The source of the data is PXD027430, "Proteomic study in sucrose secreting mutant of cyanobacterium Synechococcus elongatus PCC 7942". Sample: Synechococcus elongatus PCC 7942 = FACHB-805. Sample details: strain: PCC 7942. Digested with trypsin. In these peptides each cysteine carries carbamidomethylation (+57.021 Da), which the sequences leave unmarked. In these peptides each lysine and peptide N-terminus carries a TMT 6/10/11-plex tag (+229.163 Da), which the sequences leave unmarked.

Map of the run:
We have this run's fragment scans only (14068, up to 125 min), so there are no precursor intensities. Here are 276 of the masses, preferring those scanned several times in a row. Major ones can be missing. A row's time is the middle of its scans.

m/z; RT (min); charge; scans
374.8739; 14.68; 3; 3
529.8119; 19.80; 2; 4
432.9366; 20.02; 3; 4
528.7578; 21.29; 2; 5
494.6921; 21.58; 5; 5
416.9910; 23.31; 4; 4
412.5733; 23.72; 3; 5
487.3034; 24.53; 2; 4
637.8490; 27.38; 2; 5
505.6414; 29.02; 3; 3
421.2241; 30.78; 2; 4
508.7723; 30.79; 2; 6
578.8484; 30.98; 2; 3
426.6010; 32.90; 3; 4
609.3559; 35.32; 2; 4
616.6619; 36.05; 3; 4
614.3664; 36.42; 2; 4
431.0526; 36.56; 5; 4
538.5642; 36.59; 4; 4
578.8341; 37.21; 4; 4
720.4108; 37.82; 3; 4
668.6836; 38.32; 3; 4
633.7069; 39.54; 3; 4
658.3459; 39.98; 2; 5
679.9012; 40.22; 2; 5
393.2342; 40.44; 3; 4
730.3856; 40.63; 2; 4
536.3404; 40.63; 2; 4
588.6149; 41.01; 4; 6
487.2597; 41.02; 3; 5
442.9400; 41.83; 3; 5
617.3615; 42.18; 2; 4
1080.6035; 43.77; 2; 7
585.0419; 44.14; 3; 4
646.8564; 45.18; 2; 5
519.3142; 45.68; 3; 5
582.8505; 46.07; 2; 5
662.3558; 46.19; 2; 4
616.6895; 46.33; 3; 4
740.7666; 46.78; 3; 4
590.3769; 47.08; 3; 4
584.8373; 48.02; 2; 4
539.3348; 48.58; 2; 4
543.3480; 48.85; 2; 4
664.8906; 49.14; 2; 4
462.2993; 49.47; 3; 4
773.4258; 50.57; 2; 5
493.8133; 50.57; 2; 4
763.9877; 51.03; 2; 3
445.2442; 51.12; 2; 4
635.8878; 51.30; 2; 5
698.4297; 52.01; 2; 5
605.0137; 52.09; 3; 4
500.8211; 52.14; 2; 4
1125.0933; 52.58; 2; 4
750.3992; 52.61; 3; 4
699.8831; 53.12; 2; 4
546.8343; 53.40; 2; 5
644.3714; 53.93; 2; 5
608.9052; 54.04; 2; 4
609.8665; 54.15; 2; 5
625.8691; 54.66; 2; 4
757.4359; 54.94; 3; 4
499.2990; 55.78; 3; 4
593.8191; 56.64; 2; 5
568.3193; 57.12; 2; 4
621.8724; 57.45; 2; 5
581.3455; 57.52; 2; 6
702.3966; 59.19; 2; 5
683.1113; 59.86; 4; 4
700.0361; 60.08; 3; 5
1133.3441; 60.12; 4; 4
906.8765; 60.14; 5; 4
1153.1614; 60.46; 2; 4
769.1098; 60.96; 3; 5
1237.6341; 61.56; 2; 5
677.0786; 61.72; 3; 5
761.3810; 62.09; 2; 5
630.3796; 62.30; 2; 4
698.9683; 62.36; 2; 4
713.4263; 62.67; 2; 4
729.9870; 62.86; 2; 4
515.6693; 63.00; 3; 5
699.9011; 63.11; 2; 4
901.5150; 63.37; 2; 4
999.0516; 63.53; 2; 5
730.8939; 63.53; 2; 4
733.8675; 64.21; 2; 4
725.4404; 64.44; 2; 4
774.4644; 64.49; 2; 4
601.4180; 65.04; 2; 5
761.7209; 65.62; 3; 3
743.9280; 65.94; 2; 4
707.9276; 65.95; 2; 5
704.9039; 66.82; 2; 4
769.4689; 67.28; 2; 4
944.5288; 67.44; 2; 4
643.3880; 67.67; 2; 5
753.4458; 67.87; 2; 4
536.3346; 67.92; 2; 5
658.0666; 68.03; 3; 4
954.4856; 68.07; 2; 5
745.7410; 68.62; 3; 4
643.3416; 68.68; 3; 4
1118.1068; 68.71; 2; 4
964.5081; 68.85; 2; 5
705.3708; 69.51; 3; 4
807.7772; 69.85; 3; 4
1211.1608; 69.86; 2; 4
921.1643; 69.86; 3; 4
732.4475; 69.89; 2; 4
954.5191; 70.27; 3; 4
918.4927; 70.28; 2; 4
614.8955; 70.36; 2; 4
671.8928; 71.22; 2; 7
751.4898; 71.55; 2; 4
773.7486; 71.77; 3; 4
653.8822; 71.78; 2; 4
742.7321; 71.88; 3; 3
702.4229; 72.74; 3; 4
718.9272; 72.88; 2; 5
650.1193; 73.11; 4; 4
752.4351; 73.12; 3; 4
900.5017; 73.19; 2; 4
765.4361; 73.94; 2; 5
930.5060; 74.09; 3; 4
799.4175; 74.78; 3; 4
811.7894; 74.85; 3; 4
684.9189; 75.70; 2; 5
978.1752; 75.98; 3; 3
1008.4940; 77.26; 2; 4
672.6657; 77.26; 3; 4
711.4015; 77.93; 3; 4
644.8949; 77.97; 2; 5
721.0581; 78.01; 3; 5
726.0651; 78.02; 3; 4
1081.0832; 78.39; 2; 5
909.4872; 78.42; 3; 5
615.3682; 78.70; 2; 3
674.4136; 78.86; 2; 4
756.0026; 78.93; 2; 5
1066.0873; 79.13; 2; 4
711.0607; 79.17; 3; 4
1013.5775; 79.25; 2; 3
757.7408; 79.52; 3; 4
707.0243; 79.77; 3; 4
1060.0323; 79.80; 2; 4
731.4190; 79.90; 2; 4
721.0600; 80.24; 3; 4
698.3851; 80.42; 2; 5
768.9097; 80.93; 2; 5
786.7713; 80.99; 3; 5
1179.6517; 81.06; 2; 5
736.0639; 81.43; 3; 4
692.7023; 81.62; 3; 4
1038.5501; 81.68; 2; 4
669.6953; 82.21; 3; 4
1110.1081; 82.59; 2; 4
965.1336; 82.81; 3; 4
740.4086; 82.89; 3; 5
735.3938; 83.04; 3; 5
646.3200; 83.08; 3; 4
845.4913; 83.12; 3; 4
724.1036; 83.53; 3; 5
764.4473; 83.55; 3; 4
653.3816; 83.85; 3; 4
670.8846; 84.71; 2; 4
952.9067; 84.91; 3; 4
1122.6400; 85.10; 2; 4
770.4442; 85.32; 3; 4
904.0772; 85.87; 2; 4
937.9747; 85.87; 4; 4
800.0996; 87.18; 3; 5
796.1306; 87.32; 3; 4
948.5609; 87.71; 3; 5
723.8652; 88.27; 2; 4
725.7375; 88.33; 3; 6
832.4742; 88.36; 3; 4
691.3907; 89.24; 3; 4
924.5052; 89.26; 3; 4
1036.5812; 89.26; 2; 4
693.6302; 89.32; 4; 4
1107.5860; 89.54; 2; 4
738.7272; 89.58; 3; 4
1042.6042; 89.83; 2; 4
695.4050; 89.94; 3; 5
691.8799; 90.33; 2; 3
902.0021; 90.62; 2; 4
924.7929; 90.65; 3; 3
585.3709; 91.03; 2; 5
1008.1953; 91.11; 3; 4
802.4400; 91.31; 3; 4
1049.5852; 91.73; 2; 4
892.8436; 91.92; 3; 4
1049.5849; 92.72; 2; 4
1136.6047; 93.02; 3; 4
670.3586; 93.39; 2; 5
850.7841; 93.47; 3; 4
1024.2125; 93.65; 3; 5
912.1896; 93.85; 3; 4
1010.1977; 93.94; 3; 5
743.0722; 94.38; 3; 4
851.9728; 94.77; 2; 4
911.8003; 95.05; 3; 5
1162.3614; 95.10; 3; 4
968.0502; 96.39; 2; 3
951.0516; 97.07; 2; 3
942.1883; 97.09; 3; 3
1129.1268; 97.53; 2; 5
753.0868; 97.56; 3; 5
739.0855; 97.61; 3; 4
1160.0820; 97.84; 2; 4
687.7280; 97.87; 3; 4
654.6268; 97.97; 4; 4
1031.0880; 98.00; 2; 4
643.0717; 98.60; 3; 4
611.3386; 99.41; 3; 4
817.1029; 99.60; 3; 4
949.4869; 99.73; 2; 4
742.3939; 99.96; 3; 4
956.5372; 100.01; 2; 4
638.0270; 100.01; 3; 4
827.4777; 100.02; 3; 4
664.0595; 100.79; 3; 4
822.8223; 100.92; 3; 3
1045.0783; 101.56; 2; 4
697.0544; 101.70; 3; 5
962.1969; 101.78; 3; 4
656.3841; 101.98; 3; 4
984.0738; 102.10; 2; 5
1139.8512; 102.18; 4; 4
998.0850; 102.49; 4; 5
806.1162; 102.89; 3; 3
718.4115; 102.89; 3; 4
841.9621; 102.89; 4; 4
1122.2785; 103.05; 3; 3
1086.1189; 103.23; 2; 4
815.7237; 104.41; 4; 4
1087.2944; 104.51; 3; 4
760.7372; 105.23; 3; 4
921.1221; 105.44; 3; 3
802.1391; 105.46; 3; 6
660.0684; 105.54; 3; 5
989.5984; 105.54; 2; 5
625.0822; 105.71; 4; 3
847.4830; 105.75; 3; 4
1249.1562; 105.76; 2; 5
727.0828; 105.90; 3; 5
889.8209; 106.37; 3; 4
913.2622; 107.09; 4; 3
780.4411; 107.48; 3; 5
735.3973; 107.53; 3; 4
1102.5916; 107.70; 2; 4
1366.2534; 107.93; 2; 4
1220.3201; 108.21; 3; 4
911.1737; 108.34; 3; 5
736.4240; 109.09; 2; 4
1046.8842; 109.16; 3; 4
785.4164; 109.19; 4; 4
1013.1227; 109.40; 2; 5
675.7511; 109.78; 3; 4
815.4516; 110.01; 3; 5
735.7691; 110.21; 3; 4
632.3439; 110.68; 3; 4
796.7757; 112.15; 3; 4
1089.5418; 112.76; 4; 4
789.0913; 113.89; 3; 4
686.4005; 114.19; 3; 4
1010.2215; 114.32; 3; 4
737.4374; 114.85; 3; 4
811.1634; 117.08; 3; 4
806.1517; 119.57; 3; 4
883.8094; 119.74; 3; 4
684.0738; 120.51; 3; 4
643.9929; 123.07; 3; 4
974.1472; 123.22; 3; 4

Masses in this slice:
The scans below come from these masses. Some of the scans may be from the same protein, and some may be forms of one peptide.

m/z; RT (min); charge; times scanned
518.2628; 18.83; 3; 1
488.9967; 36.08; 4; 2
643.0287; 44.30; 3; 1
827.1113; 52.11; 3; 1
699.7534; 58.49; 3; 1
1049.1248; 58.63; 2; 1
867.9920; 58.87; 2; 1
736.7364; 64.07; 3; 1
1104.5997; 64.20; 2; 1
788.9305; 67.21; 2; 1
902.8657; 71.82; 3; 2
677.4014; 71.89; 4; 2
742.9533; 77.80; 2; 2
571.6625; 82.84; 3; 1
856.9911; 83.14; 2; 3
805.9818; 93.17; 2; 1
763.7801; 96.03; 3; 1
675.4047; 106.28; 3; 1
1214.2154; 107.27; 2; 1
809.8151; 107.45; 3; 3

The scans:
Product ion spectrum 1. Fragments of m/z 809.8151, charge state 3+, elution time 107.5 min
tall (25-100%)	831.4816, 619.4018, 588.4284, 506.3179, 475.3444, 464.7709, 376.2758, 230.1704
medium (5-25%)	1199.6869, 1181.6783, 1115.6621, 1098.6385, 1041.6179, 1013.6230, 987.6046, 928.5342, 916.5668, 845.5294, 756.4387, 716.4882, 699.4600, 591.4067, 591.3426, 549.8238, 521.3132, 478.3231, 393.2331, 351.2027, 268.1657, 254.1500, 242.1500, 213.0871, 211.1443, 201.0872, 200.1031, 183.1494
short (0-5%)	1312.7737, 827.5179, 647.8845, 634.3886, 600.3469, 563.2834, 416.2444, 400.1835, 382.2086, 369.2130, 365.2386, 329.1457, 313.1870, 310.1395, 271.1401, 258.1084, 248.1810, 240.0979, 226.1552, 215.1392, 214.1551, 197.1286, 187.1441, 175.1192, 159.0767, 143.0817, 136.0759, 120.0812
Ranking:
1. YLLPDPIGTLQAAEQLVK [99%]
From: Thiazole synthase (thiG, Q31QR1)
Assigned peaks:
| m/z | ion |
|---|---|
| 376.2758 | y1 |
| 475.3444 | y2 |
| 588.4284 | y3 |
| 716.4882 | y4 |
| 845.5294 | y5 |
| 916.5668 | y6 |
| 987.6046 | y7 |
| 1115.6621 | y8 |
| 393.2331 | b1 |
| 506.3179 | b2 |
| 619.4018 | b3 |
| 831.4816 | b5 |
| 928.5342 | b6 |
| 1041.6179 | b7 |
| 1098.6385 | b8 |
| 1199.6869 | b9 |
| 1312.7737 | b10 |
| 699.4600 | y4-NH3 |
| 827.5179 | y5-H2O |
| 549.8238 | y8-NH3²⁺ |
| 1181.6783 | b9-H2O |
| 365.2386 | a1 |
| 478.3231 | a2 |
| 591.4067 | a3 |
| 1013.6230 | a7 |
| 143.0817 | int. AA |
| 159.0767 | int. GT |
| 183.1494 | int. LP-CO |
| 187.1441 | int. TL-CO |
| 197.1286 | int. TL-H2O |
| 200.1031 | int. QA |
| 201.0872 | int. AE |
| 211.1443 | int. LP |
| 213.0871 | int. PD |
| 214.1551 | int. LQ-CO |
| 215.1392 | int. TL |
| 240.0979 | int. EQ-H2O |
| 242.1500 | int. LQ |
| 258.1084 | int. EQ |
| 268.1657 | int. PIG |
| 271.1401 | int. QAA |
| 310.1395 | int. PDP |
| 313.1870 | int. LQA |
| 329.1457 | int. AEQ |
| 369.2130 | int. PIGT |
| 400.1835 | int. QAAE |
| 136.0759 | imm Y |
| 230.1704 | whole tag |

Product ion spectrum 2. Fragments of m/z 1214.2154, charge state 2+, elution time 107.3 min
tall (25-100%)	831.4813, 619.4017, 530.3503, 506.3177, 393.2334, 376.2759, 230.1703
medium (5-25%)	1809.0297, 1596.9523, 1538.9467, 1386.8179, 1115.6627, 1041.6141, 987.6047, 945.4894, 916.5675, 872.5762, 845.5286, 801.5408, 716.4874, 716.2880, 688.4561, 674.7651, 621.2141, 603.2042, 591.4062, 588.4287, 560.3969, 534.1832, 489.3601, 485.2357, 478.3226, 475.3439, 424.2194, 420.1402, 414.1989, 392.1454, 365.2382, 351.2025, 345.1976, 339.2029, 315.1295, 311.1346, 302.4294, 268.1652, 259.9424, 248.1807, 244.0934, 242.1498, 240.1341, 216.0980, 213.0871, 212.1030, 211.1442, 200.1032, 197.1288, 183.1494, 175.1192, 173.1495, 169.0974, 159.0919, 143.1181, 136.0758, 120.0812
The same neutral mass as scan 1, in a different charge state and at about the same time. Shared peaks include scan 1's y1, y2, y3, y4, y5, y6, y7 and y8.
Ranking:
1. YLLPDPIGTLQAAEQLVK [99%]
From: Thiazole synthase (thiG, Q31QR1)
Assigned peaks:
| m/z | ion |
|---|---|
| 376.2759 | y1 |
| 475.3439 | y2 |
| 588.4287 | y3 |
| 716.4874 | y4 |
| 845.5286 | y5 |
| 916.5675 | y6 |
| 987.6047 | y7 |
| 1115.6627 | y8 |
| 1386.8179 | y11 |
| 1596.9523 | y13 |
| 1809.0297 | y15 |
| 393.2334 | b1 |
| 506.3177 | b2 |
| 619.4017 | b3 |
| 831.4813 | b5 |
| 1041.6141 | b7 |
| 365.2382 | a1 |
| 478.3226 | a2 |
| 591.4062 | a3 |
| 183.1494 | int. LP-CO |
| 200.1032 | int. QA |
| 211.1442 | int. LP |
| 213.0871 | int. PD |
| 242.1498 | int. LQ |
| 268.1652 | int. PIG |
| 136.0758 | imm Y |
| 230.1703 | whole tag |

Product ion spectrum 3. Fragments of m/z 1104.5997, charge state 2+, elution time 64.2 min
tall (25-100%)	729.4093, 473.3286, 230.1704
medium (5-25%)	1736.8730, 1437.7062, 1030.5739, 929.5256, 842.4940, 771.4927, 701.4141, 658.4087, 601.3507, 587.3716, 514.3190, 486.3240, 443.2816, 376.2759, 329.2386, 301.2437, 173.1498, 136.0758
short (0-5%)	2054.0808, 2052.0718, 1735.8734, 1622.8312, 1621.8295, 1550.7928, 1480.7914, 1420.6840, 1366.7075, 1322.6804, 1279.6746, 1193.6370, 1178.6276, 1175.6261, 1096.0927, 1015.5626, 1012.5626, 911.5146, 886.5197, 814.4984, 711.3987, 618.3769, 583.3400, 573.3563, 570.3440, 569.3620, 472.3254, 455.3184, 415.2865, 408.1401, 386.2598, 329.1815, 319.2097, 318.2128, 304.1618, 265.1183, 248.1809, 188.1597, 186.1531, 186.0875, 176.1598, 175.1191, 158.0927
Ranking:
1. VNASQLSTYEDLANPK [99%]
From: Iron deficiency-induced protein A (idiA, Q31L64)
Assigned peaks:
| m/z | ion |
|---|---|
| 376.2759 | y1 |
| 473.3286 | y2 |
| 587.3716 | y3 |
| 658.4087 | y4 |
| 771.4927 | y5 |
| 886.5197 | y6 |
| 1015.5626 | y7 |
| 1178.6276 | y8 |
| 1279.6746 | y9 |
| 1366.7075 | y10 |
| 329.2386 | b1 |
| 443.2816 | b2 |
| 514.3190 | b3 |
| 601.3507 | b4 |
| 729.4093 | b5 |
| 842.4940 | b6 |
| 929.5256 | b7 |
| 1030.5739 | b8 |
| 1193.6370 | b9 |
| 1322.6804 | b10 |
| 1437.7062 | b11 |
| 1550.7928 | b12 |
| 1621.8295 | b13 |
| 1735.8734 | b14 |
| 455.3184 | y2-H2O |
| 569.3620 | y3-H2O |
| 570.3440 | y3-NH3 |
| 583.3400 | b4-H2O |
| 711.3987 | b5-H2O |
| 911.5146 | b7-H2O |
| 1012.5626 | b8-H2O |
| 1175.6261 | b9-H2O |
| 1420.6840 | b11-NH3 |
| 301.2437 | a1 |
| 415.2865 | a2 |
| 486.3240 | a3 |
| 573.3563 | a4 |
| 701.4141 | a5 |
| 814.4984 | a6 |
| 1096.0927 | precursor-NH3²⁺ |
| 158.0927 | int. NA-CO |
| 186.0875 | int. NA |
| 265.1183 | int. TY |
| 329.1815 | int. SQL |
| 408.1401 | int. YED |
| 136.0758 | imm Y |
| 230.1704 | whole tag |
| 1622.8312 | b13 isotope |
| 1736.8730 | b14 isotope |

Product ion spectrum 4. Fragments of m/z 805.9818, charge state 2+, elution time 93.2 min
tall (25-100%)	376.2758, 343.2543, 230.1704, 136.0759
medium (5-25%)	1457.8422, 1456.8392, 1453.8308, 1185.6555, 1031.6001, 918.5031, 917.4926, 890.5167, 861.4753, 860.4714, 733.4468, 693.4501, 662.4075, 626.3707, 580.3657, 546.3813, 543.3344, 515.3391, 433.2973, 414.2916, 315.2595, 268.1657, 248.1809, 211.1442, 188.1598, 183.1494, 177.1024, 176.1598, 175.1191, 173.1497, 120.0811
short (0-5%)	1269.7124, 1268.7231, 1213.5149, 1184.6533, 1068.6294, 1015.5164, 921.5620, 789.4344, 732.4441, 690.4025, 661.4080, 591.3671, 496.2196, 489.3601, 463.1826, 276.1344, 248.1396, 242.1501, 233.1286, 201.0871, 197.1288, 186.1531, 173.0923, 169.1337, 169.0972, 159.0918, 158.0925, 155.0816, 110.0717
Ranking:
1. IAEFDILFGK [99%]
From: Protein RecA (recA, Q31RD9)
Assigned peaks:
| m/z | ion |
|---|---|
| 376.2758 | y1 |
| 433.2973 | y2 |
| 580.3657 | y3 |
| 693.4501 | y4 |
| 921.5620 | y6 |
| 1068.6294 | y7 |
| 343.2543 | b1 |
| 414.2916 | b2 |
| 543.3344 | b3 |
| 690.4025 | b4 |
| 1031.6001 | b7 |
| 315.2595 | a1 |
| 515.3391 | a3 |
| 662.4075 | a4 |
| 463.1826 | int. AEFD |
| 120.0811 | imm F |
| 230.1704 | whole tag |
Likely also present: IGPEYAGPLGVLQSAADGLK [z=3] - y2 489.3601, y3 546.3813, b4 626.3707, y4 661.4080, y5 732.4441, b5 789.4344, b6 860.4714, y7 890.5167, b7 917.4926, b10 1184.6533

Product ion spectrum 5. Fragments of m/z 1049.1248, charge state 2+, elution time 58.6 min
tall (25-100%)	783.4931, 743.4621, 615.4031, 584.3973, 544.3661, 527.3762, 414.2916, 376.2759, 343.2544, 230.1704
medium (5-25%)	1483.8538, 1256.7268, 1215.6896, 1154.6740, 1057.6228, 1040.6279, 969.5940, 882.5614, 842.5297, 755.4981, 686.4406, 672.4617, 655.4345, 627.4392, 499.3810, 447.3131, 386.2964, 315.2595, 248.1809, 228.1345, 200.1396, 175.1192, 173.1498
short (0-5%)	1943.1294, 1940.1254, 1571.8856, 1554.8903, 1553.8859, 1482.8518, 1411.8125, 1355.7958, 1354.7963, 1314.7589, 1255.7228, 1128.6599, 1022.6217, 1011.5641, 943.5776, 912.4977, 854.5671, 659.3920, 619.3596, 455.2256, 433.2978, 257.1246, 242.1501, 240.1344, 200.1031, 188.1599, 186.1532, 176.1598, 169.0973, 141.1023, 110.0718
Ranking:
1. LALGAQVSANTVGAAPAK [99%]
From: Protein RecA (recA, Q31RD9)
Assigned peaks:
| m/z | ion |
|---|---|
| 376.2759 | y1 |
| 447.3131 | y2 |
| 544.3661 | y3 |
| 615.4031 | y4 |
| 686.4406 | y5 |
| 743.4621 | y6 |
| 842.5297 | y7 |
| 943.5776 | y8 |
| 1057.6228 | y9 |
| 1128.6599 | y10 |
| 1215.6896 | y11 |
| 1314.7589 | y12 |
| 343.2544 | b1 |
| 414.2916 | b2 |
| 527.3762 | b3 |
| 584.3973 | b4 |
| 655.4345 | b5 |
| 783.4931 | b6 |
| 882.5614 | b7 |
| 969.5940 | b8 |
| 1040.6279 | b9 |
| 1154.6740 | b10 |
| 1255.7228 | b11 |
| 1354.7963 | b12 |
| 1411.8125 | b13 |
| 1482.8518 | b14 |
| 1553.8859 | b15 |
| 1022.6217 | b9-H2O |
| 315.2595 | a1 |
| 386.2964 | a2 |
| 499.3810 | a3 |
| 627.4392 | a5 |
| 755.4981 | a6 |
| 854.5671 | a7 |
| 141.1023 | int. AP-CO |
| 169.0973 | int. AP |
| 200.1031 | int. AQ |
| 200.1396 | int. QV-CO |
| 228.1345 | int. QV |
| 240.1344 | int. AAP |
| 242.1501 | int. ALG |
| 257.1246 | int. GAQ |
| 230.1704 | whole tag |
| 1256.7268 | b11 isotope |
| 1355.7958 | b12 isotope |
| 1483.8538 | b14 isotope |
| 1554.8903 | b15 isotope |

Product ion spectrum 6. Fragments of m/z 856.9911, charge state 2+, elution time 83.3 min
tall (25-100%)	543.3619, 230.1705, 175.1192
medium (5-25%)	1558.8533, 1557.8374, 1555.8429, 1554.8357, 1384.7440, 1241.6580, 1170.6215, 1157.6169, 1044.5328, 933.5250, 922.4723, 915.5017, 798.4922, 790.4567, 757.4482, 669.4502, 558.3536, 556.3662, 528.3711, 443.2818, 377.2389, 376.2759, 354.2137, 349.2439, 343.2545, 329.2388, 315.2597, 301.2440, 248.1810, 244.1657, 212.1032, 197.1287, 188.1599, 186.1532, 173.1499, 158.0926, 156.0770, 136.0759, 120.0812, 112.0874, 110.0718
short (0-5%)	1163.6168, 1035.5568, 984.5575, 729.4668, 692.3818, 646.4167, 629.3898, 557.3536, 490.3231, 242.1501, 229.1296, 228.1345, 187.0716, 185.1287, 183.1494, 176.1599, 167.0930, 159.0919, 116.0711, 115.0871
Ranking:
1. VNLIEGEADALLAR [99%]
From: Iron deficiency-induced protein A (idiA, Q31L64)
Assigned peaks:
| m/z | ion |
|---|---|
| 175.1192 | y1 |
| 543.3619 | y5 |
| 1044.5328 | y10 |
| 1157.6169 | y11 |
| 1384.7440 | y13 |
| 329.2388 | b1 |
| 443.2818 | b2 |
| 556.3662 | b3 |
| 669.4502 | b4 |
| 798.4922 | b5 |
| 984.5575 | b7 |
| 1170.6215 | b9 |
| 1241.6580 | b10 |
| 158.0926 | y1-NH3 |
| 229.1296 | y2-NH3 |
| 301.2440 | a1 |
| 528.3711 | a3 |
| 112.0874 | imm R-NH3 |
| 230.1705 | whole tag |

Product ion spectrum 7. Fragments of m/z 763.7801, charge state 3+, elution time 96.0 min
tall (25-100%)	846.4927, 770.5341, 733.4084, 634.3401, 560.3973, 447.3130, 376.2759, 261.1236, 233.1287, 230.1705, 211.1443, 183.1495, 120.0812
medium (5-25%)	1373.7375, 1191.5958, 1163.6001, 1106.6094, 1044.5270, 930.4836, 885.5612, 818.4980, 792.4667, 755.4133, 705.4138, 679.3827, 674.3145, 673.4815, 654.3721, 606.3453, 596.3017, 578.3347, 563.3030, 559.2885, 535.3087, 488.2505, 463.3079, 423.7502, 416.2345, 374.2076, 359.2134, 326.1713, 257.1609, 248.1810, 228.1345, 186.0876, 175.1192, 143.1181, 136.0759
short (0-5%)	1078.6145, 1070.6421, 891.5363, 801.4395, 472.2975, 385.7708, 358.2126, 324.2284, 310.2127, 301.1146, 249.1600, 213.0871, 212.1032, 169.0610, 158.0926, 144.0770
Ranking:
1. EGFAVLPYINADPLLAK [99%]
From: Thiazole synthase (thiG, Q31QR1)
Assigned peaks:
| m/z | ion |
|---|---|
| 376.2759 | y1 |
| 447.3130 | y2 |
| 560.3973 | y3 |
| 673.4815 | y4 |
| 770.5341 | y5 |
| 385.7708 | y5²⁺ |
| 885.5612 | y6 |
| 1070.6421 | y8 |
| 359.2134 | b1 |
| 416.2345 | b2 |
| 563.3030 | b3 |
| 634.3401 | b4 |
| 733.4084 | b5 |
| 846.4927 | b6 |
| 1106.6094 | b8 |
| 535.3087 | a3 |
| 606.3453 | a4 |
| 705.4138 | a5 |
| 818.4980 | a6 |
| 1078.6145 | a8 |
| 158.0926 | int. NA-CO |
| 183.1495 | int. LP-CO |
| 186.0876 | int. NA |
| 211.1443 | int. LP |
| 213.0871 | int. DP |
| 228.1345 | int. IN |
| 233.1287 | int. PY-CO |
| 261.1236 | int. PY |
| 301.1146 | int. NAD |
| 310.2127 | int. VLP |
| 324.2284 | int. PLL |
| 326.1713 | int. DPL |
| 374.2076 | int. LPY |
| 488.2505 | int. PYIN |
| 559.2885 | int. PYINA |
| 674.3145 | int. PYINAD |
| 120.0812 | imm F |
| 136.0759 | imm Y |
| 230.1705 | whole tag |

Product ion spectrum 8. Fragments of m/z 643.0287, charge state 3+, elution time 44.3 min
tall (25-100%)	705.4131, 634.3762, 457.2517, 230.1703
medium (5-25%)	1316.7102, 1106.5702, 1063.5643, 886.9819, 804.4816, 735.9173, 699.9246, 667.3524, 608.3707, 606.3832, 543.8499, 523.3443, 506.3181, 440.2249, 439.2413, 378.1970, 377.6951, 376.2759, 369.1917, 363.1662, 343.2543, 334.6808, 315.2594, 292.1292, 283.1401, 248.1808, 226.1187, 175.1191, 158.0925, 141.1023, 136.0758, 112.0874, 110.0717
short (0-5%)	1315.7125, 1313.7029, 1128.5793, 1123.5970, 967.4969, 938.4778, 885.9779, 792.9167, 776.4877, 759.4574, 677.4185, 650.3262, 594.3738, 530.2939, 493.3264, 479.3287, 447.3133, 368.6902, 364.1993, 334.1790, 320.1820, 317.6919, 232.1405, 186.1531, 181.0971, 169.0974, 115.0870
Ranking:
1. LYQAVPANLRDPQGR [99%]
From: Iron deficiency-induced protein A (idiA, Q31L64)
Assigned peaks:
| m/z | ion |
|---|---|
| 175.1191 | y1 |
| 232.1405 | y2 |
| 457.2517 | y4 |
| 1123.5970 | y10 |
| 792.9167 | y14²⁺ |
| 343.2543 | b1 |
| 506.3181 | b2 |
| 634.3762 | b3 |
| 705.4131 | b4 |
| 804.4816 | b5 |
| 735.9173 | b11²⁺ |
| 158.0925 | y1-NH3 |
| 439.2413 | y4-H2O |
| 440.2249 | y4-NH3 |
| 938.4778 | y8-NH3 |
| 1106.5702 | y10-NH3 |
| 315.2594 | a1 |
| 606.3832 | a3 |
| 677.4185 | a4 |
| 776.4877 | a5 |
| 141.1023 | int. PA-CO |
| 169.0974 | int. PA |
| 226.1187 | int. PQ |
| 283.1401 | int. PAN |
| 292.1292 | int. YQ |
| 363.1662 | int. YQA |
| 667.3524 | int. PANLRD |
| 112.0874 | imm R-NH3 |
| 136.0758 | imm Y |
| 230.1703 | whole tag |

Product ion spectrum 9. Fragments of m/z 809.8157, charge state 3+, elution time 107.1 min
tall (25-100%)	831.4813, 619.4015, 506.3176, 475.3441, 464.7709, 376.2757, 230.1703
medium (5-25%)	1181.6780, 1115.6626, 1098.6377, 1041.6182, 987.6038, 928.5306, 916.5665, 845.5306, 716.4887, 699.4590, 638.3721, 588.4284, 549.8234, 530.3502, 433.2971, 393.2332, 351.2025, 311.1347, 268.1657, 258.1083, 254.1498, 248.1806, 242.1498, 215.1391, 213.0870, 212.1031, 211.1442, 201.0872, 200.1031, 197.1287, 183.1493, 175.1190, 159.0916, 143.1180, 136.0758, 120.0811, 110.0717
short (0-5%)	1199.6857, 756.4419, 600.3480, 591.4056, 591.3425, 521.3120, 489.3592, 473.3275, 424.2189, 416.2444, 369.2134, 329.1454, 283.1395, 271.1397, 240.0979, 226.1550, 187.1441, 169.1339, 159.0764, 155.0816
Same precursor as scan 1 and at about the same time. Recurring here: that scan's y1, y2, y3, y4, y5, y6, y7 and y8.
Ranking:
1. YLLPDPIGTLQAAEQLVK [99%]
From: Thiazole synthase (thiG, Q31QR1)
Assigned peaks:
| m/z | ion |
|---|---|
| 376.2757 | y1 |
| 475.3441 | y2 |
| 588.4284 | y3 |
| 716.4887 | y4 |
| 845.5306 | y5 |
| 916.5665 | y6 |
| 987.6038 | y7 |
| 1115.6626 | y8 |
| 393.2332 | b1 |
| 506.3176 | b2 |
| 619.4015 | b3 |
| 831.4813 | b5 |
| 928.5306 | b6 |
| 1041.6182 | b7 |
| 1098.6377 | b8 |
| 1199.6857 | b9 |
| 699.4590 | y4-NH3 |
| 549.8234 | y8-NH3²⁺ |
| 1181.6780 | b9-H2O |
| 591.4056 | a3 |
| 159.0764 | int. GT |
| 183.1493 | int. LP-CO |
| 187.1441 | int. TL-CO |
| 197.1287 | int. TL-H2O |
| 200.1031 | int. QA |
| 201.0872 | int. AE |
| 211.1442 | int. LP |
| 213.0870 | int. PD |
| 215.1391 | int. TL |
| 240.0979 | int. EQ-H2O |
| 242.1498 | int. LQ |
| 258.1083 | int. EQ |
| 268.1657 | int. PIG |
| 271.1397 | int. QAA |
| 311.1347 | int. AEQ-H2O |
| 329.1454 | int. AEQ |
| 369.2134 | int. PIGT |
| 136.0758 | imm Y |
| 230.1703 | whole tag |

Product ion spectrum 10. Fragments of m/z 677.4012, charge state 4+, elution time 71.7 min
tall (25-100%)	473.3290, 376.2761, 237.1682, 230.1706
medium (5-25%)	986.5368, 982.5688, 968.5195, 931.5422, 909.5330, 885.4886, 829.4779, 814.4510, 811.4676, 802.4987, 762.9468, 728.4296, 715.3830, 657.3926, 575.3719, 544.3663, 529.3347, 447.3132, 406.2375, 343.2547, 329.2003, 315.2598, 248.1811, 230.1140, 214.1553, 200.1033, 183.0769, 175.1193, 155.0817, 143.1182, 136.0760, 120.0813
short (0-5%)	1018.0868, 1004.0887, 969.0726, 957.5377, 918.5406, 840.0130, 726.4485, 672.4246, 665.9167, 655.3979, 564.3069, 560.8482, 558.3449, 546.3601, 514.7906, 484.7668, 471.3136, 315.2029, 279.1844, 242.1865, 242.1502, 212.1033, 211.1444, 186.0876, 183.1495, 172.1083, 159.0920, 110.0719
Ranking:
1. LWQATQANLLRPLTQAQAPK [99%]
From: Iron deficiency-induced protein A (idiA, Q31L64)
Assigned peaks:
| m/z | ion |
|---|---|
| 376.2761 | y1 |
| 473.3290 | y2 |
| 237.1682 | y2²⁺ |
| 544.3663 | y3 |
| 672.4246 | y4 |
| 726.4485 | y11²⁺ |
| 840.0130 | y13²⁺ |
| 343.2547 | b1 |
| 529.3347 | b2 |
| 657.3926 | b3 |
| 728.4296 | b4 |
| 829.4779 | b5 |
| 957.5377 | b6 |
| 762.9468 | b11²⁺ |
| 811.4676 | b12²⁺ |
| 918.5406 | b14²⁺ |
| 982.5688 | b15²⁺ |
| 1018.0868 | b16²⁺ |
| 655.3979 | y4-NH3 |
| 909.5330 | b14-H2O²⁺ |
| 315.2598 | a1 |
| 172.1083 | int. QA-CO |
| 183.1495 | int. PL-CO |
| 186.0876 | int. AN |
| 200.1033 | int. QA |
| 211.1444 | int. PL |
| 212.1033 | int. TQ-H2O |
| 230.1140 | int. TQ |
| 159.0920 | imm W |
| 230.1706 | whole tag |
Likely also present: LQEDVATIEGGIQAK [z=3] - y2 447.3132, b2 471.3136, y3 575.3719, b4 715.3830, y6 802.4987, b5 814.4510, b6 885.4886, y7 931.5422, b7 986.5368

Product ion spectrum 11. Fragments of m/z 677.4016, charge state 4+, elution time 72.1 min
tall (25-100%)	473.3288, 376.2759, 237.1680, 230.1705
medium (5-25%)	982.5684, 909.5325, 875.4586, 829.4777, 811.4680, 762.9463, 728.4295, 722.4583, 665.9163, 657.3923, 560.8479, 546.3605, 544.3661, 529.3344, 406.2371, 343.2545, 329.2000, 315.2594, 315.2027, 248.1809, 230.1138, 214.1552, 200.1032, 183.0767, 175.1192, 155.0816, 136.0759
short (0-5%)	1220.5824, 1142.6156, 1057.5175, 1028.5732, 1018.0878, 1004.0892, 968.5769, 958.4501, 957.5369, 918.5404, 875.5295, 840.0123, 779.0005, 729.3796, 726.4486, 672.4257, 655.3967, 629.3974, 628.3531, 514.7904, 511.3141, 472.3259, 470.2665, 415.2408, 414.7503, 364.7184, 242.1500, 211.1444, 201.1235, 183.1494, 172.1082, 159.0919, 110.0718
The same precursor as scan 10 and at about the same time. Recurring here: scan 10's b16²⁺, y1, y2, y2²⁺, y3, y4, y11²⁺ and y13²⁺.
Ranking:
1. LWQATQANLLRPLTQAQAPK [99%]
From: Iron deficiency-induced protein A (idiA, Q31L64)
Assigned peaks:
| m/z | ion |
|---|---|
| 376.2759 | y1 |
| 473.3288 | y2 |
| 237.1680 | y2²⁺ |
| 544.3661 | y3 |
| 672.4257 | y4 |
| 726.4486 | y11²⁺ |
| 840.0123 | y13²⁺ |
| 875.5295 | y14²⁺ |
| 343.2545 | b1 |
| 529.3344 | b2 |
| 657.3923 | b3 |
| 728.4295 | b4 |
| 829.4777 | b5 |
| 957.5369 | b6 |
| 1028.5732 | b7 |
| 1142.6156 | b8 |
| 762.9463 | b11²⁺ |
| 811.4680 | b12²⁺ |
| 918.5404 | b14²⁺ |
| 982.5684 | b15²⁺ |
| 1018.0878 | b16²⁺ |
| 655.3967 | y4-NH3 |
| 909.5325 | b14-H2O²⁺ |
| 315.2594 | a1 |
| 629.3974 | a3 |
| 172.1082 | int. QA-CO |
| 183.1494 | int. PL-CO |
| 200.1032 | int. QA |
| 211.1444 | int. PL |
| 230.1138 | int. TQ |
| 159.0919 | imm W |
| 230.1705 | whole tag |

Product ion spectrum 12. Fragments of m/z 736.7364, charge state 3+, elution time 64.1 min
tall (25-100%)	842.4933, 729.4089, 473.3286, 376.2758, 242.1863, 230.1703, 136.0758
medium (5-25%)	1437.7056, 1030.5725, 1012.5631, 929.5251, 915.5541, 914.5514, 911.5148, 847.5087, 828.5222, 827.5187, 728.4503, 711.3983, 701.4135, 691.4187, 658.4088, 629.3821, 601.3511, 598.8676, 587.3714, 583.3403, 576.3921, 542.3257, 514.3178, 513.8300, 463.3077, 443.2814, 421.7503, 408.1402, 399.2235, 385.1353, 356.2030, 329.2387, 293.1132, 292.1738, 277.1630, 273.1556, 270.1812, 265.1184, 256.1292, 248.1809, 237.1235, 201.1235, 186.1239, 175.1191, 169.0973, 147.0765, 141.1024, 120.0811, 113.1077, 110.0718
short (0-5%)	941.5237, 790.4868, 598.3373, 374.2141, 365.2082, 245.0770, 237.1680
Same neutral mass as scan 3, in a different charge state and at about the same time. The peaks in common include scan 3's b6, b7, b8, b11, y1, y2, y3 and y4.
Ranking:
1. VNASQLSTYEDLANPK [99%]
From: Iron deficiency-induced protein A (idiA, Q31L64)
Assigned peaks:
| m/z | ion |
|---|---|
| 376.2758 | y1 |
| 473.3286 | y2 |
| 237.1680 | y2²⁺ |
| 587.3714 | y3 |
| 658.4088 | y4 |
| 329.2387 | b1 |
| 443.2814 | b2 |
| 514.3178 | b3 |
| 601.3511 | b4 |
| 729.4089 | b5 |
| 842.4933 | b6 |
| 929.5251 | b7 |
| 1030.5725 | b8 |
| 1437.7056 | b11 |
| 583.3403 | b4-H2O |
| 711.3983 | b5-H2O |
| 911.5148 | b7-H2O |
| 1012.5631 | b8-H2O |
| 701.4135 | a5 |
| 201.1235 | int. LS |
| 237.1235 | int. TY-CO |
| 245.0770 | int. ED |
| 265.1184 | int. TY |
| 293.1132 | int. YE |
| 408.1402 | int. YED |
| 136.0758 | imm Y |
| 230.1703 | whole tag |

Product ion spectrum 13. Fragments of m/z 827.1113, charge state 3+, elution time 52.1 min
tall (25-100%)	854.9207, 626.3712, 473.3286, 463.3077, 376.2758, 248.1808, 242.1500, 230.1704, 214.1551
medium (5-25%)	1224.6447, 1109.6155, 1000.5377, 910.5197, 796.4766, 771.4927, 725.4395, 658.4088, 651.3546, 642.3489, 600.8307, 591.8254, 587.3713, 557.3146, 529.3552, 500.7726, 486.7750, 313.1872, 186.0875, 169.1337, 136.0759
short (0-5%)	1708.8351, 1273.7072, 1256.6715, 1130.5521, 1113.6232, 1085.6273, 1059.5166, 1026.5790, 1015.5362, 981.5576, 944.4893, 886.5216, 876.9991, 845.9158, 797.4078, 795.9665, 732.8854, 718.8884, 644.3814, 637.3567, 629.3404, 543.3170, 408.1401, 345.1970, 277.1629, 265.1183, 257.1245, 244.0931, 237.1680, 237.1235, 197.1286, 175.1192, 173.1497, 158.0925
Relative to scan 12, this peptide measures about 271.12 Da heavier. Recurring here: that scan's y1, y2, y2²⁺, y3 and y4. Moved by the same mass: that scan's b5 to 1000.5377 (b7 here), b6 to 1113.6232 (b8 here), b11 to 1708.8351 (b13 here).
Ranking:
1. DRVNASQLSTYEDLANPK [99%]
From: Iron deficiency-induced protein A (idiA, Q31L64)
Assigned peaks:
| m/z | ion |
|---|---|
| 376.2758 | y1 |
| 473.3286 | y2 |
| 237.1680 | y2²⁺ |
| 587.3713 | y3 |
| 658.4088 | y4 |
| 771.4927 | y5 |
| 886.5216 | y6 |
| 345.1970 | b1 |
| 1000.5377 | b7 |
| 500.7726 | b7²⁺ |
| 1113.6232 | b8 |
| 557.3146 | b8²⁺ |
| 600.8307 | b9²⁺ |
| 651.3546 | b10²⁺ |
| 732.8854 | b11²⁺ |
| 797.4078 | b12²⁺ |
| 1708.8351 | b13 |
| 854.9207 | b13²⁺ |
| 242.1500 | b2-H2O²⁺ |
| 591.8254 | b9-H2O²⁺ |
| 642.3489 | b10-H2O²⁺ |
| 845.9158 | b13-H2O²⁺ |
| 1085.6273 | a8 |
| 158.0925 | int. NA-CO |
| 186.0875 | int. NA |
| 237.1235 | int. TY-CO |
| 265.1183 | int. TY |
| 408.1401 | int. YED |
| 136.0759 | imm Y |
| 230.1704 | whole tag |

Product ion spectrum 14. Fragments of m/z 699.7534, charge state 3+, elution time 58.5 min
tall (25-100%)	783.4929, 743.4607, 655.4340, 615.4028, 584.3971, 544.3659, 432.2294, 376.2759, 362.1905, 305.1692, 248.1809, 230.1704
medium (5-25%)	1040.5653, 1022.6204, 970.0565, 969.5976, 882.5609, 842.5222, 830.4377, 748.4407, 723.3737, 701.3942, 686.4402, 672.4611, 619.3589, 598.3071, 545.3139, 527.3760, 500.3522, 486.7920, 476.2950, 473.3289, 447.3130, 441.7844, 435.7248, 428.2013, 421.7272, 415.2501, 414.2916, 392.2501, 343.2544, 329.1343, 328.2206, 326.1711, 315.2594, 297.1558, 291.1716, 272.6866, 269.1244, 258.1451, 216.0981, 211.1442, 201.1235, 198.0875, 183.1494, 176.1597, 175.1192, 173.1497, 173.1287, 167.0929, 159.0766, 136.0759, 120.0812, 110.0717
The same neutral mass as scan 5, in a different charge state and at about the same time. Recurring here: scan 5's b8, y1, y2, y3, y4, y5, y6 and y7.
Ranking:
1. LALGAQVSANTVGAAPAK [99%]
From: Protein RecA (recA, Q31RD9)
Assigned peaks:
| m/z | ion |
|---|---|
| 376.2759 | y1 |
| 447.3130 | y2 |
| 544.3659 | y3 |
| 272.6866 | y3²⁺ |
| 615.4028 | y4 |
| 686.4402 | y5 |
| 743.4607 | y6 |
| 842.5222 | y7 |
| 343.2544 | b1 |
| 414.2916 | b2 |
| 527.3760 | b3 |
| 584.3971 | b4 |
| 655.4340 | b5 |
| 783.4929 | b6 |
| 882.5609 | b7 |
| 969.5976 | b8 |
| 1022.6204 | b9-H2O |
| 315.2594 | a1 |
| 159.0766 | int. SA |
| 173.1287 | int. TV-CO |
| 198.0875 | int. NT-H2O |
| 201.1235 | int. TV |
| 216.0981 | int. NT |
| 258.1451 | int. VSA |
| 297.1558 | int. GAAP |
| 230.1704 | whole tag |

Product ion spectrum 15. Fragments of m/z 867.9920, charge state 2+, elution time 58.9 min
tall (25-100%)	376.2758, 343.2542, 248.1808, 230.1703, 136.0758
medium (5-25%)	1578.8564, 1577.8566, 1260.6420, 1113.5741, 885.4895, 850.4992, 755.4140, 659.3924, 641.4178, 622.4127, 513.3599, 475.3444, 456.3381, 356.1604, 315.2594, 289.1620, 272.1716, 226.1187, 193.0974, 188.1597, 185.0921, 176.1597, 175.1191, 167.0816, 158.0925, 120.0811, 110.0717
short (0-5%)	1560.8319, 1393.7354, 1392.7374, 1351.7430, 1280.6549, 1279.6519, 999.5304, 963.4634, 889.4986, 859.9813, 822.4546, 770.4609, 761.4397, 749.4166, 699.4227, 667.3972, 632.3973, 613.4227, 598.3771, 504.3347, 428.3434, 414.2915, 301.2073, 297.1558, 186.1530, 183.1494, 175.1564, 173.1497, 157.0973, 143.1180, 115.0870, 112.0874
Ranking:
1. LLGQEDNNFVK [99%]
From: Thiazole synthase (thiG, Q31QR1)
Assigned peaks:
| m/z | ion |
|---|---|
| 376.2758 | y1 |
| 475.3444 | y2 |
| 622.4127 | y3 |
| 850.4992 | y5 |
| 1279.6519 | y9 |
| 1392.7374 | y10 |
| 343.2542 | b1 |
| 456.3381 | b2 |
| 513.3599 | b3 |
| 641.4178 | b4 |
| 770.4609 | b5 |
| 885.4895 | b6 |
| 999.5304 | b7 |
| 1113.5741 | b8 |
| 1260.6420 | b9 |
| 315.2594 | a1 |
| 428.3434 | a2 |
| 613.4227 | a4 |
| 120.0811 | imm F |
| 230.1703 | whole tag |
| 1280.6549 | y9 isotope |
| 1393.7354 | y10 isotope |

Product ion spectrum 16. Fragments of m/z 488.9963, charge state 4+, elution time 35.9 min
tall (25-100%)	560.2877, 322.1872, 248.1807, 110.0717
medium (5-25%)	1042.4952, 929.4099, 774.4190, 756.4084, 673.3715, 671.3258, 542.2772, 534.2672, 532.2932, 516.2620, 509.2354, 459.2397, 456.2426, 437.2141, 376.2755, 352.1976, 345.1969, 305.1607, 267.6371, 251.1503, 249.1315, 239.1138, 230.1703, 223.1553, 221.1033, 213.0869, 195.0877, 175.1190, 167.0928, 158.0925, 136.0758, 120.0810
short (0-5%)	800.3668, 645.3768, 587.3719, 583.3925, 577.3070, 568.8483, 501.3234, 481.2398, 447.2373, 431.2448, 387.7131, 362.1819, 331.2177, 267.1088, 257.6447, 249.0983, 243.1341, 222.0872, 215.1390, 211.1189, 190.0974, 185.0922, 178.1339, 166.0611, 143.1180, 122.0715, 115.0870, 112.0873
Ranking:
1. DNTITHLEEHPDFR [99%]
From: Protein RecA (recA, Q31RD9)
Assigned peaks:
| m/z | ion |
|---|---|
| 175.1190 | y1 |
| 322.1872 | y2 |
| 437.2141 | y3 |
| 534.2672 | y4 |
| 267.6371 | y4²⁺ |
| 671.3258 | y5 |
| 800.3668 | y6 |
| 929.4099 | y7 |
| 1042.4952 | y8 |
| 345.1969 | b1 |
| 459.2397 | b2 |
| 560.2877 | b3 |
| 673.3715 | b4 |
| 774.4190 | b5 |
| 456.2426 | b6²⁺ |
| 577.3070 | b8²⁺ |
| 158.0925 | y1-NH3 |
| 305.1607 | y2-NH3 |
| 542.2772 | b3-H2O |
| 756.4084 | b5-H2O |
| 447.2373 | b6-H2O²⁺ |
| 431.2448 | a2 |
| 532.2932 | a3 |
| 645.3768 | a4 |
| 185.0922 | int. PD-CO |
| 211.1189 | int. TH-CO |
| 213.0869 | int. PD |
| 215.1390 | int. TI |
| 221.1033 | int. TH-H2O |
| 223.1553 | int. HL-CO |
| 239.1138 | int. TH |
| 243.1341 | int. LE |
| 249.0983 | int. EH-H2O |
| 251.1503 | int. HL |
| 267.1088 | int. EH |
| 352.1976 | int. ITH |
| 481.2398 | int. THLE |
| 509.2354 | int. HLEE |
| 110.0717 | imm H |
| 112.0873 | imm R-NH3 |
| 120.0810 | imm F |
| 230.1703 | whole tag |

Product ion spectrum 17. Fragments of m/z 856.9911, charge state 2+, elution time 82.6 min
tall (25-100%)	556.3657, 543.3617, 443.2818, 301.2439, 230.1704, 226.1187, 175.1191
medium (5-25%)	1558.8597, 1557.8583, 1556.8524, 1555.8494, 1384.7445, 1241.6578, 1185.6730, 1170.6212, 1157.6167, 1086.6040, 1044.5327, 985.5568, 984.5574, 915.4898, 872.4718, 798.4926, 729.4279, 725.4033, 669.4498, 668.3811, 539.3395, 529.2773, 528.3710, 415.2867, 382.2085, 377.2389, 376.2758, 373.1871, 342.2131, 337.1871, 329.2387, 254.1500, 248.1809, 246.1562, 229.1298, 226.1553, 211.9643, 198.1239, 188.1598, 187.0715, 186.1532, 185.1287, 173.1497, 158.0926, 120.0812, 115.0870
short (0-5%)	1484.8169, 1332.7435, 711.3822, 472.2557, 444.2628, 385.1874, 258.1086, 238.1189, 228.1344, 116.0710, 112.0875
The same precursor as scan 6. Shared peaks include that scan's b7, b9, b10, y1, y5, y10, y11 and y13.
Ranking:
1. VNLIEGEADALLAR [99%]
From: Iron deficiency-induced protein A (idiA, Q31L64)
Assigned peaks:
| m/z | ion |
|---|---|
| 175.1191 | y1 |
| 246.1562 | y2 |
| 543.3617 | y5 |
| 729.4279 | y7 |
| 915.4898 | y9 |
| 1044.5327 | y10 |
| 1157.6167 | y11 |
| 1384.7445 | y13 |
| 329.2387 | b1 |
| 443.2818 | b2 |
| 556.3657 | b3 |
| 669.4498 | b4 |
| 798.4926 | b5 |
| 984.5574 | b7 |
| 1170.6212 | b9 |
| 1241.6578 | b10 |
| 158.0926 | y1-NH3 |
| 229.1298 | y2-NH3 |
| 342.2131 | y3-NH3 |
| 539.3395 | b3-NH3 |
| 301.2439 | a1 |
| 415.2867 | a2 |
| 528.3710 | a3 |
| 185.1287 | int. AL |
| 187.0715 | int. EG |
| 228.1344 | int. NL |
| 258.1086 | int. GEA |
| 112.0875 | imm R-NH3 |
| 230.1704 | whole tag |

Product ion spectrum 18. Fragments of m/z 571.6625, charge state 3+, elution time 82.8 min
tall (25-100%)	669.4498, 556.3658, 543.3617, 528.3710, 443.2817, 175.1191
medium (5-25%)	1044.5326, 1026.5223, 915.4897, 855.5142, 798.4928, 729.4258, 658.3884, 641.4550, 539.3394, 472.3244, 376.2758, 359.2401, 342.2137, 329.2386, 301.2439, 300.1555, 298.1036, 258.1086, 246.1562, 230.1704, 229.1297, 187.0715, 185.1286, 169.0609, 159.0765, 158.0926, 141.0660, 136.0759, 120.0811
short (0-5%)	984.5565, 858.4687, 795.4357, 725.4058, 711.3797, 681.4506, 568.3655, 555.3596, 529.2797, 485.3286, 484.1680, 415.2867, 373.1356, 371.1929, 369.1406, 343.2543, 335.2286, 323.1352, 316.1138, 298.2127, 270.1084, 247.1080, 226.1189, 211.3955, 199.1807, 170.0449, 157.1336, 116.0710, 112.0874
The same neutral mass as scan 6, at another charge. The peaks in common include scan 6's b2, b3, b4, b5, b7, y1, y5 and y10.
Ranking:
1. VNLIEGEADALLAR [99%]
From: Iron deficiency-induced protein A (idiA, Q31L64)
Assigned peaks:
| m/z | ion |
|---|---|
| 175.1191 | y1 |
| 246.1562 | y2 |
| 359.2401 | y3 |
| 472.3244 | y4 |
| 543.3617 | y5 |
| 658.3884 | y6 |
| 729.4258 | y7 |
| 858.4687 | y8 |
| 915.4897 | y9 |
| 1044.5326 | y10 |
| 329.2386 | b1 |
| 443.2817 | b2 |
| 556.3658 | b3 |
| 669.4498 | b4 |
| 798.4928 | b5 |
| 855.5142 | b6 |
| 984.5565 | b7 |
| 158.0926 | y1-NH3 |
| 229.1297 | y2-NH3 |
| 342.2137 | y3-NH3 |
| 1026.5223 | y10-H2O |
| 539.3394 | b3-NH3 |
| 301.2439 | a1 |
| 415.2867 | a2 |
| 528.3710 | a3 |
| 641.4550 | a4 |
| 157.1336 | int. AL-CO |
| 159.0765 | int. EG-CO |
| 169.0609 | int. EG-H2O |
| 185.1286 | int. AL |
| 187.0715 | int. EG |
| 258.1086 | int. GEA |
| 298.1036 | int. EGE-H2O |
| 298.2127 | int. ALL |
| 300.1555 | int. IEG |
| 316.1138 | int. EGE |
| 371.1929 | int. ADAL |
| 373.1356 | int. GEAD |
| 112.0874 | imm R-NH3 |
| 230.1704 | whole tag |

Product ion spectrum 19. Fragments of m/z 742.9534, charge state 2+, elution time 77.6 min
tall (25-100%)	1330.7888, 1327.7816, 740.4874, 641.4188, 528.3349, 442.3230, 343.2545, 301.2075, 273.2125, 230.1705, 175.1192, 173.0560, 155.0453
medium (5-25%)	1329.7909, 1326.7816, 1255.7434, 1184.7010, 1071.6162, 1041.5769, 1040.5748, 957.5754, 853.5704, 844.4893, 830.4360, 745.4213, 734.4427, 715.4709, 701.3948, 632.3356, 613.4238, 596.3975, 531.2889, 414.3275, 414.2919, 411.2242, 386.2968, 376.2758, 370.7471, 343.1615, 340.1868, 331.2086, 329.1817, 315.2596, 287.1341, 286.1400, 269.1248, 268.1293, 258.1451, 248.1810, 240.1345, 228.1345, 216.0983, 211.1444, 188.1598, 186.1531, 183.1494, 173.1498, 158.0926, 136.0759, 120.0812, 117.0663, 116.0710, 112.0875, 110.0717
Ranking:
1. ALNLVLSQIER [99%]
From: Protein RecA (recA, Q31RD9)
Assigned peaks:
| m/z | ion |
|---|---|
| 175.1192 | y1 |
| 632.3356 | y5 |
| 745.4213 | y6 |
| 844.4893 | y7 |
| 957.5754 | y8 |
| 1071.6162 | y9 |
| 1184.7010 | y10 |
| 301.2075 | b1 |
| 414.2919 | b2 |
| 528.3349 | b3 |
| 641.4188 | b4 |
| 740.4874 | b5 |
| 853.5704 | b6 |
| 158.0926 | y1-NH3 |
| 287.1341 | y2-NH3 |
| 273.2125 | a1 |
| 386.2968 | a2 |
| 613.4238 | a4 |
| 734.4427 | precursor-NH3²⁺ |
| 329.1817 | int. LSQ |
| 112.0875 | imm R-NH3 |
| 230.1705 | whole tag |

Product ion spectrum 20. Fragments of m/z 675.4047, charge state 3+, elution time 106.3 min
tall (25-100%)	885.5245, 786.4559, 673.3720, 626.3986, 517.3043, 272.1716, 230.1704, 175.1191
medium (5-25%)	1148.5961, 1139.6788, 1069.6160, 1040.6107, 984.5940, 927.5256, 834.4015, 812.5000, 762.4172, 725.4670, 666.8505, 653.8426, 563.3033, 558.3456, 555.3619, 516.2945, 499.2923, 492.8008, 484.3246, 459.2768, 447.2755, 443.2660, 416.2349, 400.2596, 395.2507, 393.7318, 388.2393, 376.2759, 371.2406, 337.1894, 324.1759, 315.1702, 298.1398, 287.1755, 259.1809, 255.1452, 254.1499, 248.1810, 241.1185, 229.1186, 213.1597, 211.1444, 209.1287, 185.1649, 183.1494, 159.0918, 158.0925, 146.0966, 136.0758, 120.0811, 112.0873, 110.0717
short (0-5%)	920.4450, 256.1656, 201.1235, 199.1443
Ranking:
1. SAAVDIVVIDSVAALVPR [99%]
From: Protein RecA (recA, Q31RD9)
Assigned peaks:
| m/z | ion |
|---|---|
| 175.1191 | y1 |
| 272.1716 | y2 |
| 371.2406 | y3 |
| 484.3246 | y4 |
| 555.3619 | y5 |
| 626.3986 | y6 |
| 725.4670 | y7 |
| 812.5000 | y8 |
| 927.5256 | y9 |
| 1040.6107 | y10 |
| 1139.6788 | y11 |
| 388.2393 | b2 |
| 459.2768 | b3 |
| 558.3456 | b4 |
| 673.3720 | b5 |
| 786.4559 | b6 |
| 885.5245 | b7 |
| 984.5940 | b8 |
| 158.0925 | y1-NH3 |
| 255.1452 | y2-NH3 |
| 185.1649 | int. IV-CO |
| 199.1443 | int. VV |
| 201.1235 | int. DI-CO |
| 213.1597 | int. IV |
| 229.1186 | int. DI |
| 256.1656 | int. AAL |
| 112.0873 | imm R-NH3 |
| 230.1704 | whole tag |

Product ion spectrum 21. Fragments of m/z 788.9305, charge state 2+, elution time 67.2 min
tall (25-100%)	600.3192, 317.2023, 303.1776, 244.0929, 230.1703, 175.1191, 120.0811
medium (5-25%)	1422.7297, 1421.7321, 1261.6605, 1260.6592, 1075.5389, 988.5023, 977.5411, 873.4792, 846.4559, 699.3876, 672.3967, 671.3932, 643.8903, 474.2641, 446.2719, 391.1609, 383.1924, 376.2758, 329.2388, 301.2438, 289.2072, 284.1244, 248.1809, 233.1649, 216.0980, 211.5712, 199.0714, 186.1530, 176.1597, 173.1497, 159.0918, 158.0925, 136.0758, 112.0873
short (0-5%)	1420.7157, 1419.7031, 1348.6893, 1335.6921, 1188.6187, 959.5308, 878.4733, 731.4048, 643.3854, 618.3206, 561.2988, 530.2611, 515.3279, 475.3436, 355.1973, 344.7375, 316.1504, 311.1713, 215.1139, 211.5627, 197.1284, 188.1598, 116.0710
Ranking:
1. SPADVFITVDAGR [99%]
From: Iron deficiency-induced protein A (idiA, Q31L64)
Assigned peaks:
| m/z | ion |
|---|---|
| 175.1191 | y1 |
| 303.1776 | y3 |
| 618.3206 | y6 |
| 731.4048 | y7 |
| 878.4733 | y8 |
| 977.5411 | y9 |
| 1260.6592 | y12 |
| 317.2023 | b1 |
| 600.3192 | b4 |
| 699.3876 | b5 |
| 846.4559 | b6 |
| 158.0925 | y1-NH3 |
| 215.1139 | y2-NH3 |
| 1075.5389 | y10-NH3 |
| 289.2072 | a1 |
| 671.3932 | a5 |
| 244.0929 | int. DAG |
| 284.1244 | int. PAD |
| 316.1504 | int. TVD |
| 383.1924 | int. PADV |
| 530.2611 | int. PADVF |
| 112.0873 | imm R-NH3 |
| 120.0811 | imm F |
| 230.1703 | whole tag |
| 1261.6605 | y12 isotope |

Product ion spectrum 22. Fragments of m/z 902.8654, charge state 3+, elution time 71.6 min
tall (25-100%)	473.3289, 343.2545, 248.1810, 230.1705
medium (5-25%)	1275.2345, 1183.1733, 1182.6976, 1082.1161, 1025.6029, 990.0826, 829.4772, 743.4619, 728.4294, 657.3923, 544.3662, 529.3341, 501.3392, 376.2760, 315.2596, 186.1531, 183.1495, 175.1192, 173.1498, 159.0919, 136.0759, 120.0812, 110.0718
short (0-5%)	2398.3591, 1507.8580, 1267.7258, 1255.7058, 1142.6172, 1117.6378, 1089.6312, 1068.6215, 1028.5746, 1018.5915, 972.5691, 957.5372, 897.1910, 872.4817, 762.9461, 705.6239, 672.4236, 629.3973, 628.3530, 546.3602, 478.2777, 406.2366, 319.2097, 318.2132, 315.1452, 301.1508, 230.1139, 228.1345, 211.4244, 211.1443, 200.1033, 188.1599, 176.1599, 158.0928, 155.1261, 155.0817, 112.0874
The same neutral mass as scan 10, at another charge and at about the same time. Recurring here: that scan's b4, b5, b6, b11²⁺, y1, y2, y3 and y4.
Ranking:
1. LWQATQANLLRPLTQAQAPK [99%]
From: Iron deficiency-induced protein A (idiA, Q31L64)
Assigned peaks:
| m/z | ion |
|---|---|
| 376.2760 | y1 |
| 473.3289 | y2 |
| 544.3662 | y3 |
| 672.4236 | y4 |
| 743.4619 | y5 |
| 972.5691 | y7 |
| 1182.6976 | y9 |
| 990.0826 | y16²⁺ |
| 1025.6029 | y17²⁺ |
| 1089.6312 | y18²⁺ |
| 343.2545 | b1 |
| 529.3341 | b2 |
| 657.3923 | b3 |
| 728.4294 | b4 |
| 829.4772 | b5 |
| 957.5372 | b6 |
| 1028.5746 | b7 |
| 1142.6172 | b8 |
| 1255.7058 | b9 |
| 762.9461 | b11²⁺ |
| 1082.1161 | b17²⁺ |
| 1117.6378 | b18²⁺ |
| 478.2777 | y7-NH3²⁺ |
| 1068.6215 | y8-NH3 |
| 1507.8580 | b11-NH3 |
| 315.2596 | a1 |
| 501.3392 | a2 |
| 629.3973 | a3 |
| 897.1910 | precursor-NH3³⁺ |
| 183.1495 | int. PL-CO |
| 200.1033 | int. QA |
| 211.1443 | int. PL |
| 228.1345 | int. NL |
| 230.1139 | int. TQ |
| 301.1508 | int. QAT |
| 315.1452 | int. WQ |
| 112.0874 | imm R-NH3 |
| 159.0919 | imm W |
| 230.1705 | whole tag |

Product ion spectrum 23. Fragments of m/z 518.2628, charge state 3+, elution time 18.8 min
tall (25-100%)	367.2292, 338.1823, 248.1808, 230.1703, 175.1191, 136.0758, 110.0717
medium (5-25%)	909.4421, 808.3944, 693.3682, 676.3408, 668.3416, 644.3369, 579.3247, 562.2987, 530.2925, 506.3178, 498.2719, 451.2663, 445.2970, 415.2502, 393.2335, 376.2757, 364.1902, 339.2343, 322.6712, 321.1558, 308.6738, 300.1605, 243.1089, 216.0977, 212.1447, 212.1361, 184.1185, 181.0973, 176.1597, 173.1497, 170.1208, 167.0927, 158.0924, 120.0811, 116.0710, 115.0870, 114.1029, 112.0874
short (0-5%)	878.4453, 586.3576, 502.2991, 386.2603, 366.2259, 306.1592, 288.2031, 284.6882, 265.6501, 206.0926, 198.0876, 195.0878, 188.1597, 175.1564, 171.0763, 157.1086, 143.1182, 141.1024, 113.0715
Ranking:
1. HYNTDNQIYR [99%]
From: Iron deficiency-induced protein A (idiA, Q31L64)
Assigned peaks:
| m/z | ion |
|---|---|
| 175.1191 | y1 |
| 338.1823 | y2 |
| 451.2663 | y3 |
| 579.3247 | y4 |
| 693.3682 | y5 |
| 808.3944 | y6 |
| 909.4421 | y7 |
| 367.2292 | b1 |
| 184.1185 | b1²⁺ |
| 530.2925 | b2 |
| 265.6501 | b2²⁺ |
| 644.3369 | b3 |
| 322.6712 | b3²⁺ |
| 157.1086 | y1-H2O |
| 158.0924 | y1-NH3 |
| 321.1558 | y2-NH3 |
| 562.2987 | y4-NH3 |
| 676.3408 | y5-NH3 |
| 364.1902 | b4-H2O²⁺ |
| 339.2343 | a1 |
| 502.2991 | a2 |
| 198.0876 | int. NT-H2O |
| 216.0977 | int. NT |
| 243.1089 | int. NQ |
| 110.0717 | imm H |
| 112.0874 | imm R-NH3 |
| 136.0758 | imm Y |
| 230.1703 | whole tag |

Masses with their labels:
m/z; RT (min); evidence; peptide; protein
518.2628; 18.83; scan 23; HYNTDNQIYR; idiA
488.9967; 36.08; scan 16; DNTITHLEEHPDFR; recA
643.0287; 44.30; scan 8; LYQAVPANLRDPQGR; idiA
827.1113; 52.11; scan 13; DRVNASQLSTYEDLANPK; idiA
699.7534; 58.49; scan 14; LALGAQVSANTVGAAPAK; recA
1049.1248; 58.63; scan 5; LALGAQVSANTVGAAPAK; recA
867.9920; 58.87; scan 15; LLGQEDNNFVK; thiG
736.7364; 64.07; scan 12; VNASQLSTYEDLANPK; idiA
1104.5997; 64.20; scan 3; VNASQLSTYEDLANPK; idiA
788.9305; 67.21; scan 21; SPADVFITVDAGR; idiA
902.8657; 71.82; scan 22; LWQATQANLLRPLTQAQAPK; idiA
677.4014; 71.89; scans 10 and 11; LWQATQANLLRPLTQAQAPK; idiA
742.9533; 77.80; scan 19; ALNLVLSQIER; recA
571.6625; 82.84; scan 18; VNLIEGEADALLAR; idiA
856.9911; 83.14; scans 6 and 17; VNLIEGEADALLAR; idiA
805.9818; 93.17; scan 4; IAEFDILFGK; recA
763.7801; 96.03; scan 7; EGFAVLPYINADPLLAK; thiG
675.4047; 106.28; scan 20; SAAVDIVVIDSVAALVPR; recA
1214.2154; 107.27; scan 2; YLLPDPIGTLQAAEQLVK; thiG
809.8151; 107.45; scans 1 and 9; YLLPDPIGTLQAAEQLVK; thiG

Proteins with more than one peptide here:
- Scans 1, 2, 7, 9 and 15: 3 peptides of Thiazole synthase (thiG, Q31QR1). These scans cover residues 112-122 and 131-165 of its 286 residues.
- Scans 3, 6, 8, 10, 11, 12, 13, 17, 18, 21, 22 and 23: 7 peptides of Iron deficiency-induced protein A (idiA, Q31L64). These scans cover residues 48-57, 67-80, 88-135 and 151-168 of its 357 residues.
- Scans 4, 5, 14, 16, 19 and 20: 5 peptides of Protein RecA (recA, Q31RD9). These scans cover residues 15-25, 140-157, 262-271, 308-321 and 332-349 of its 356 residues.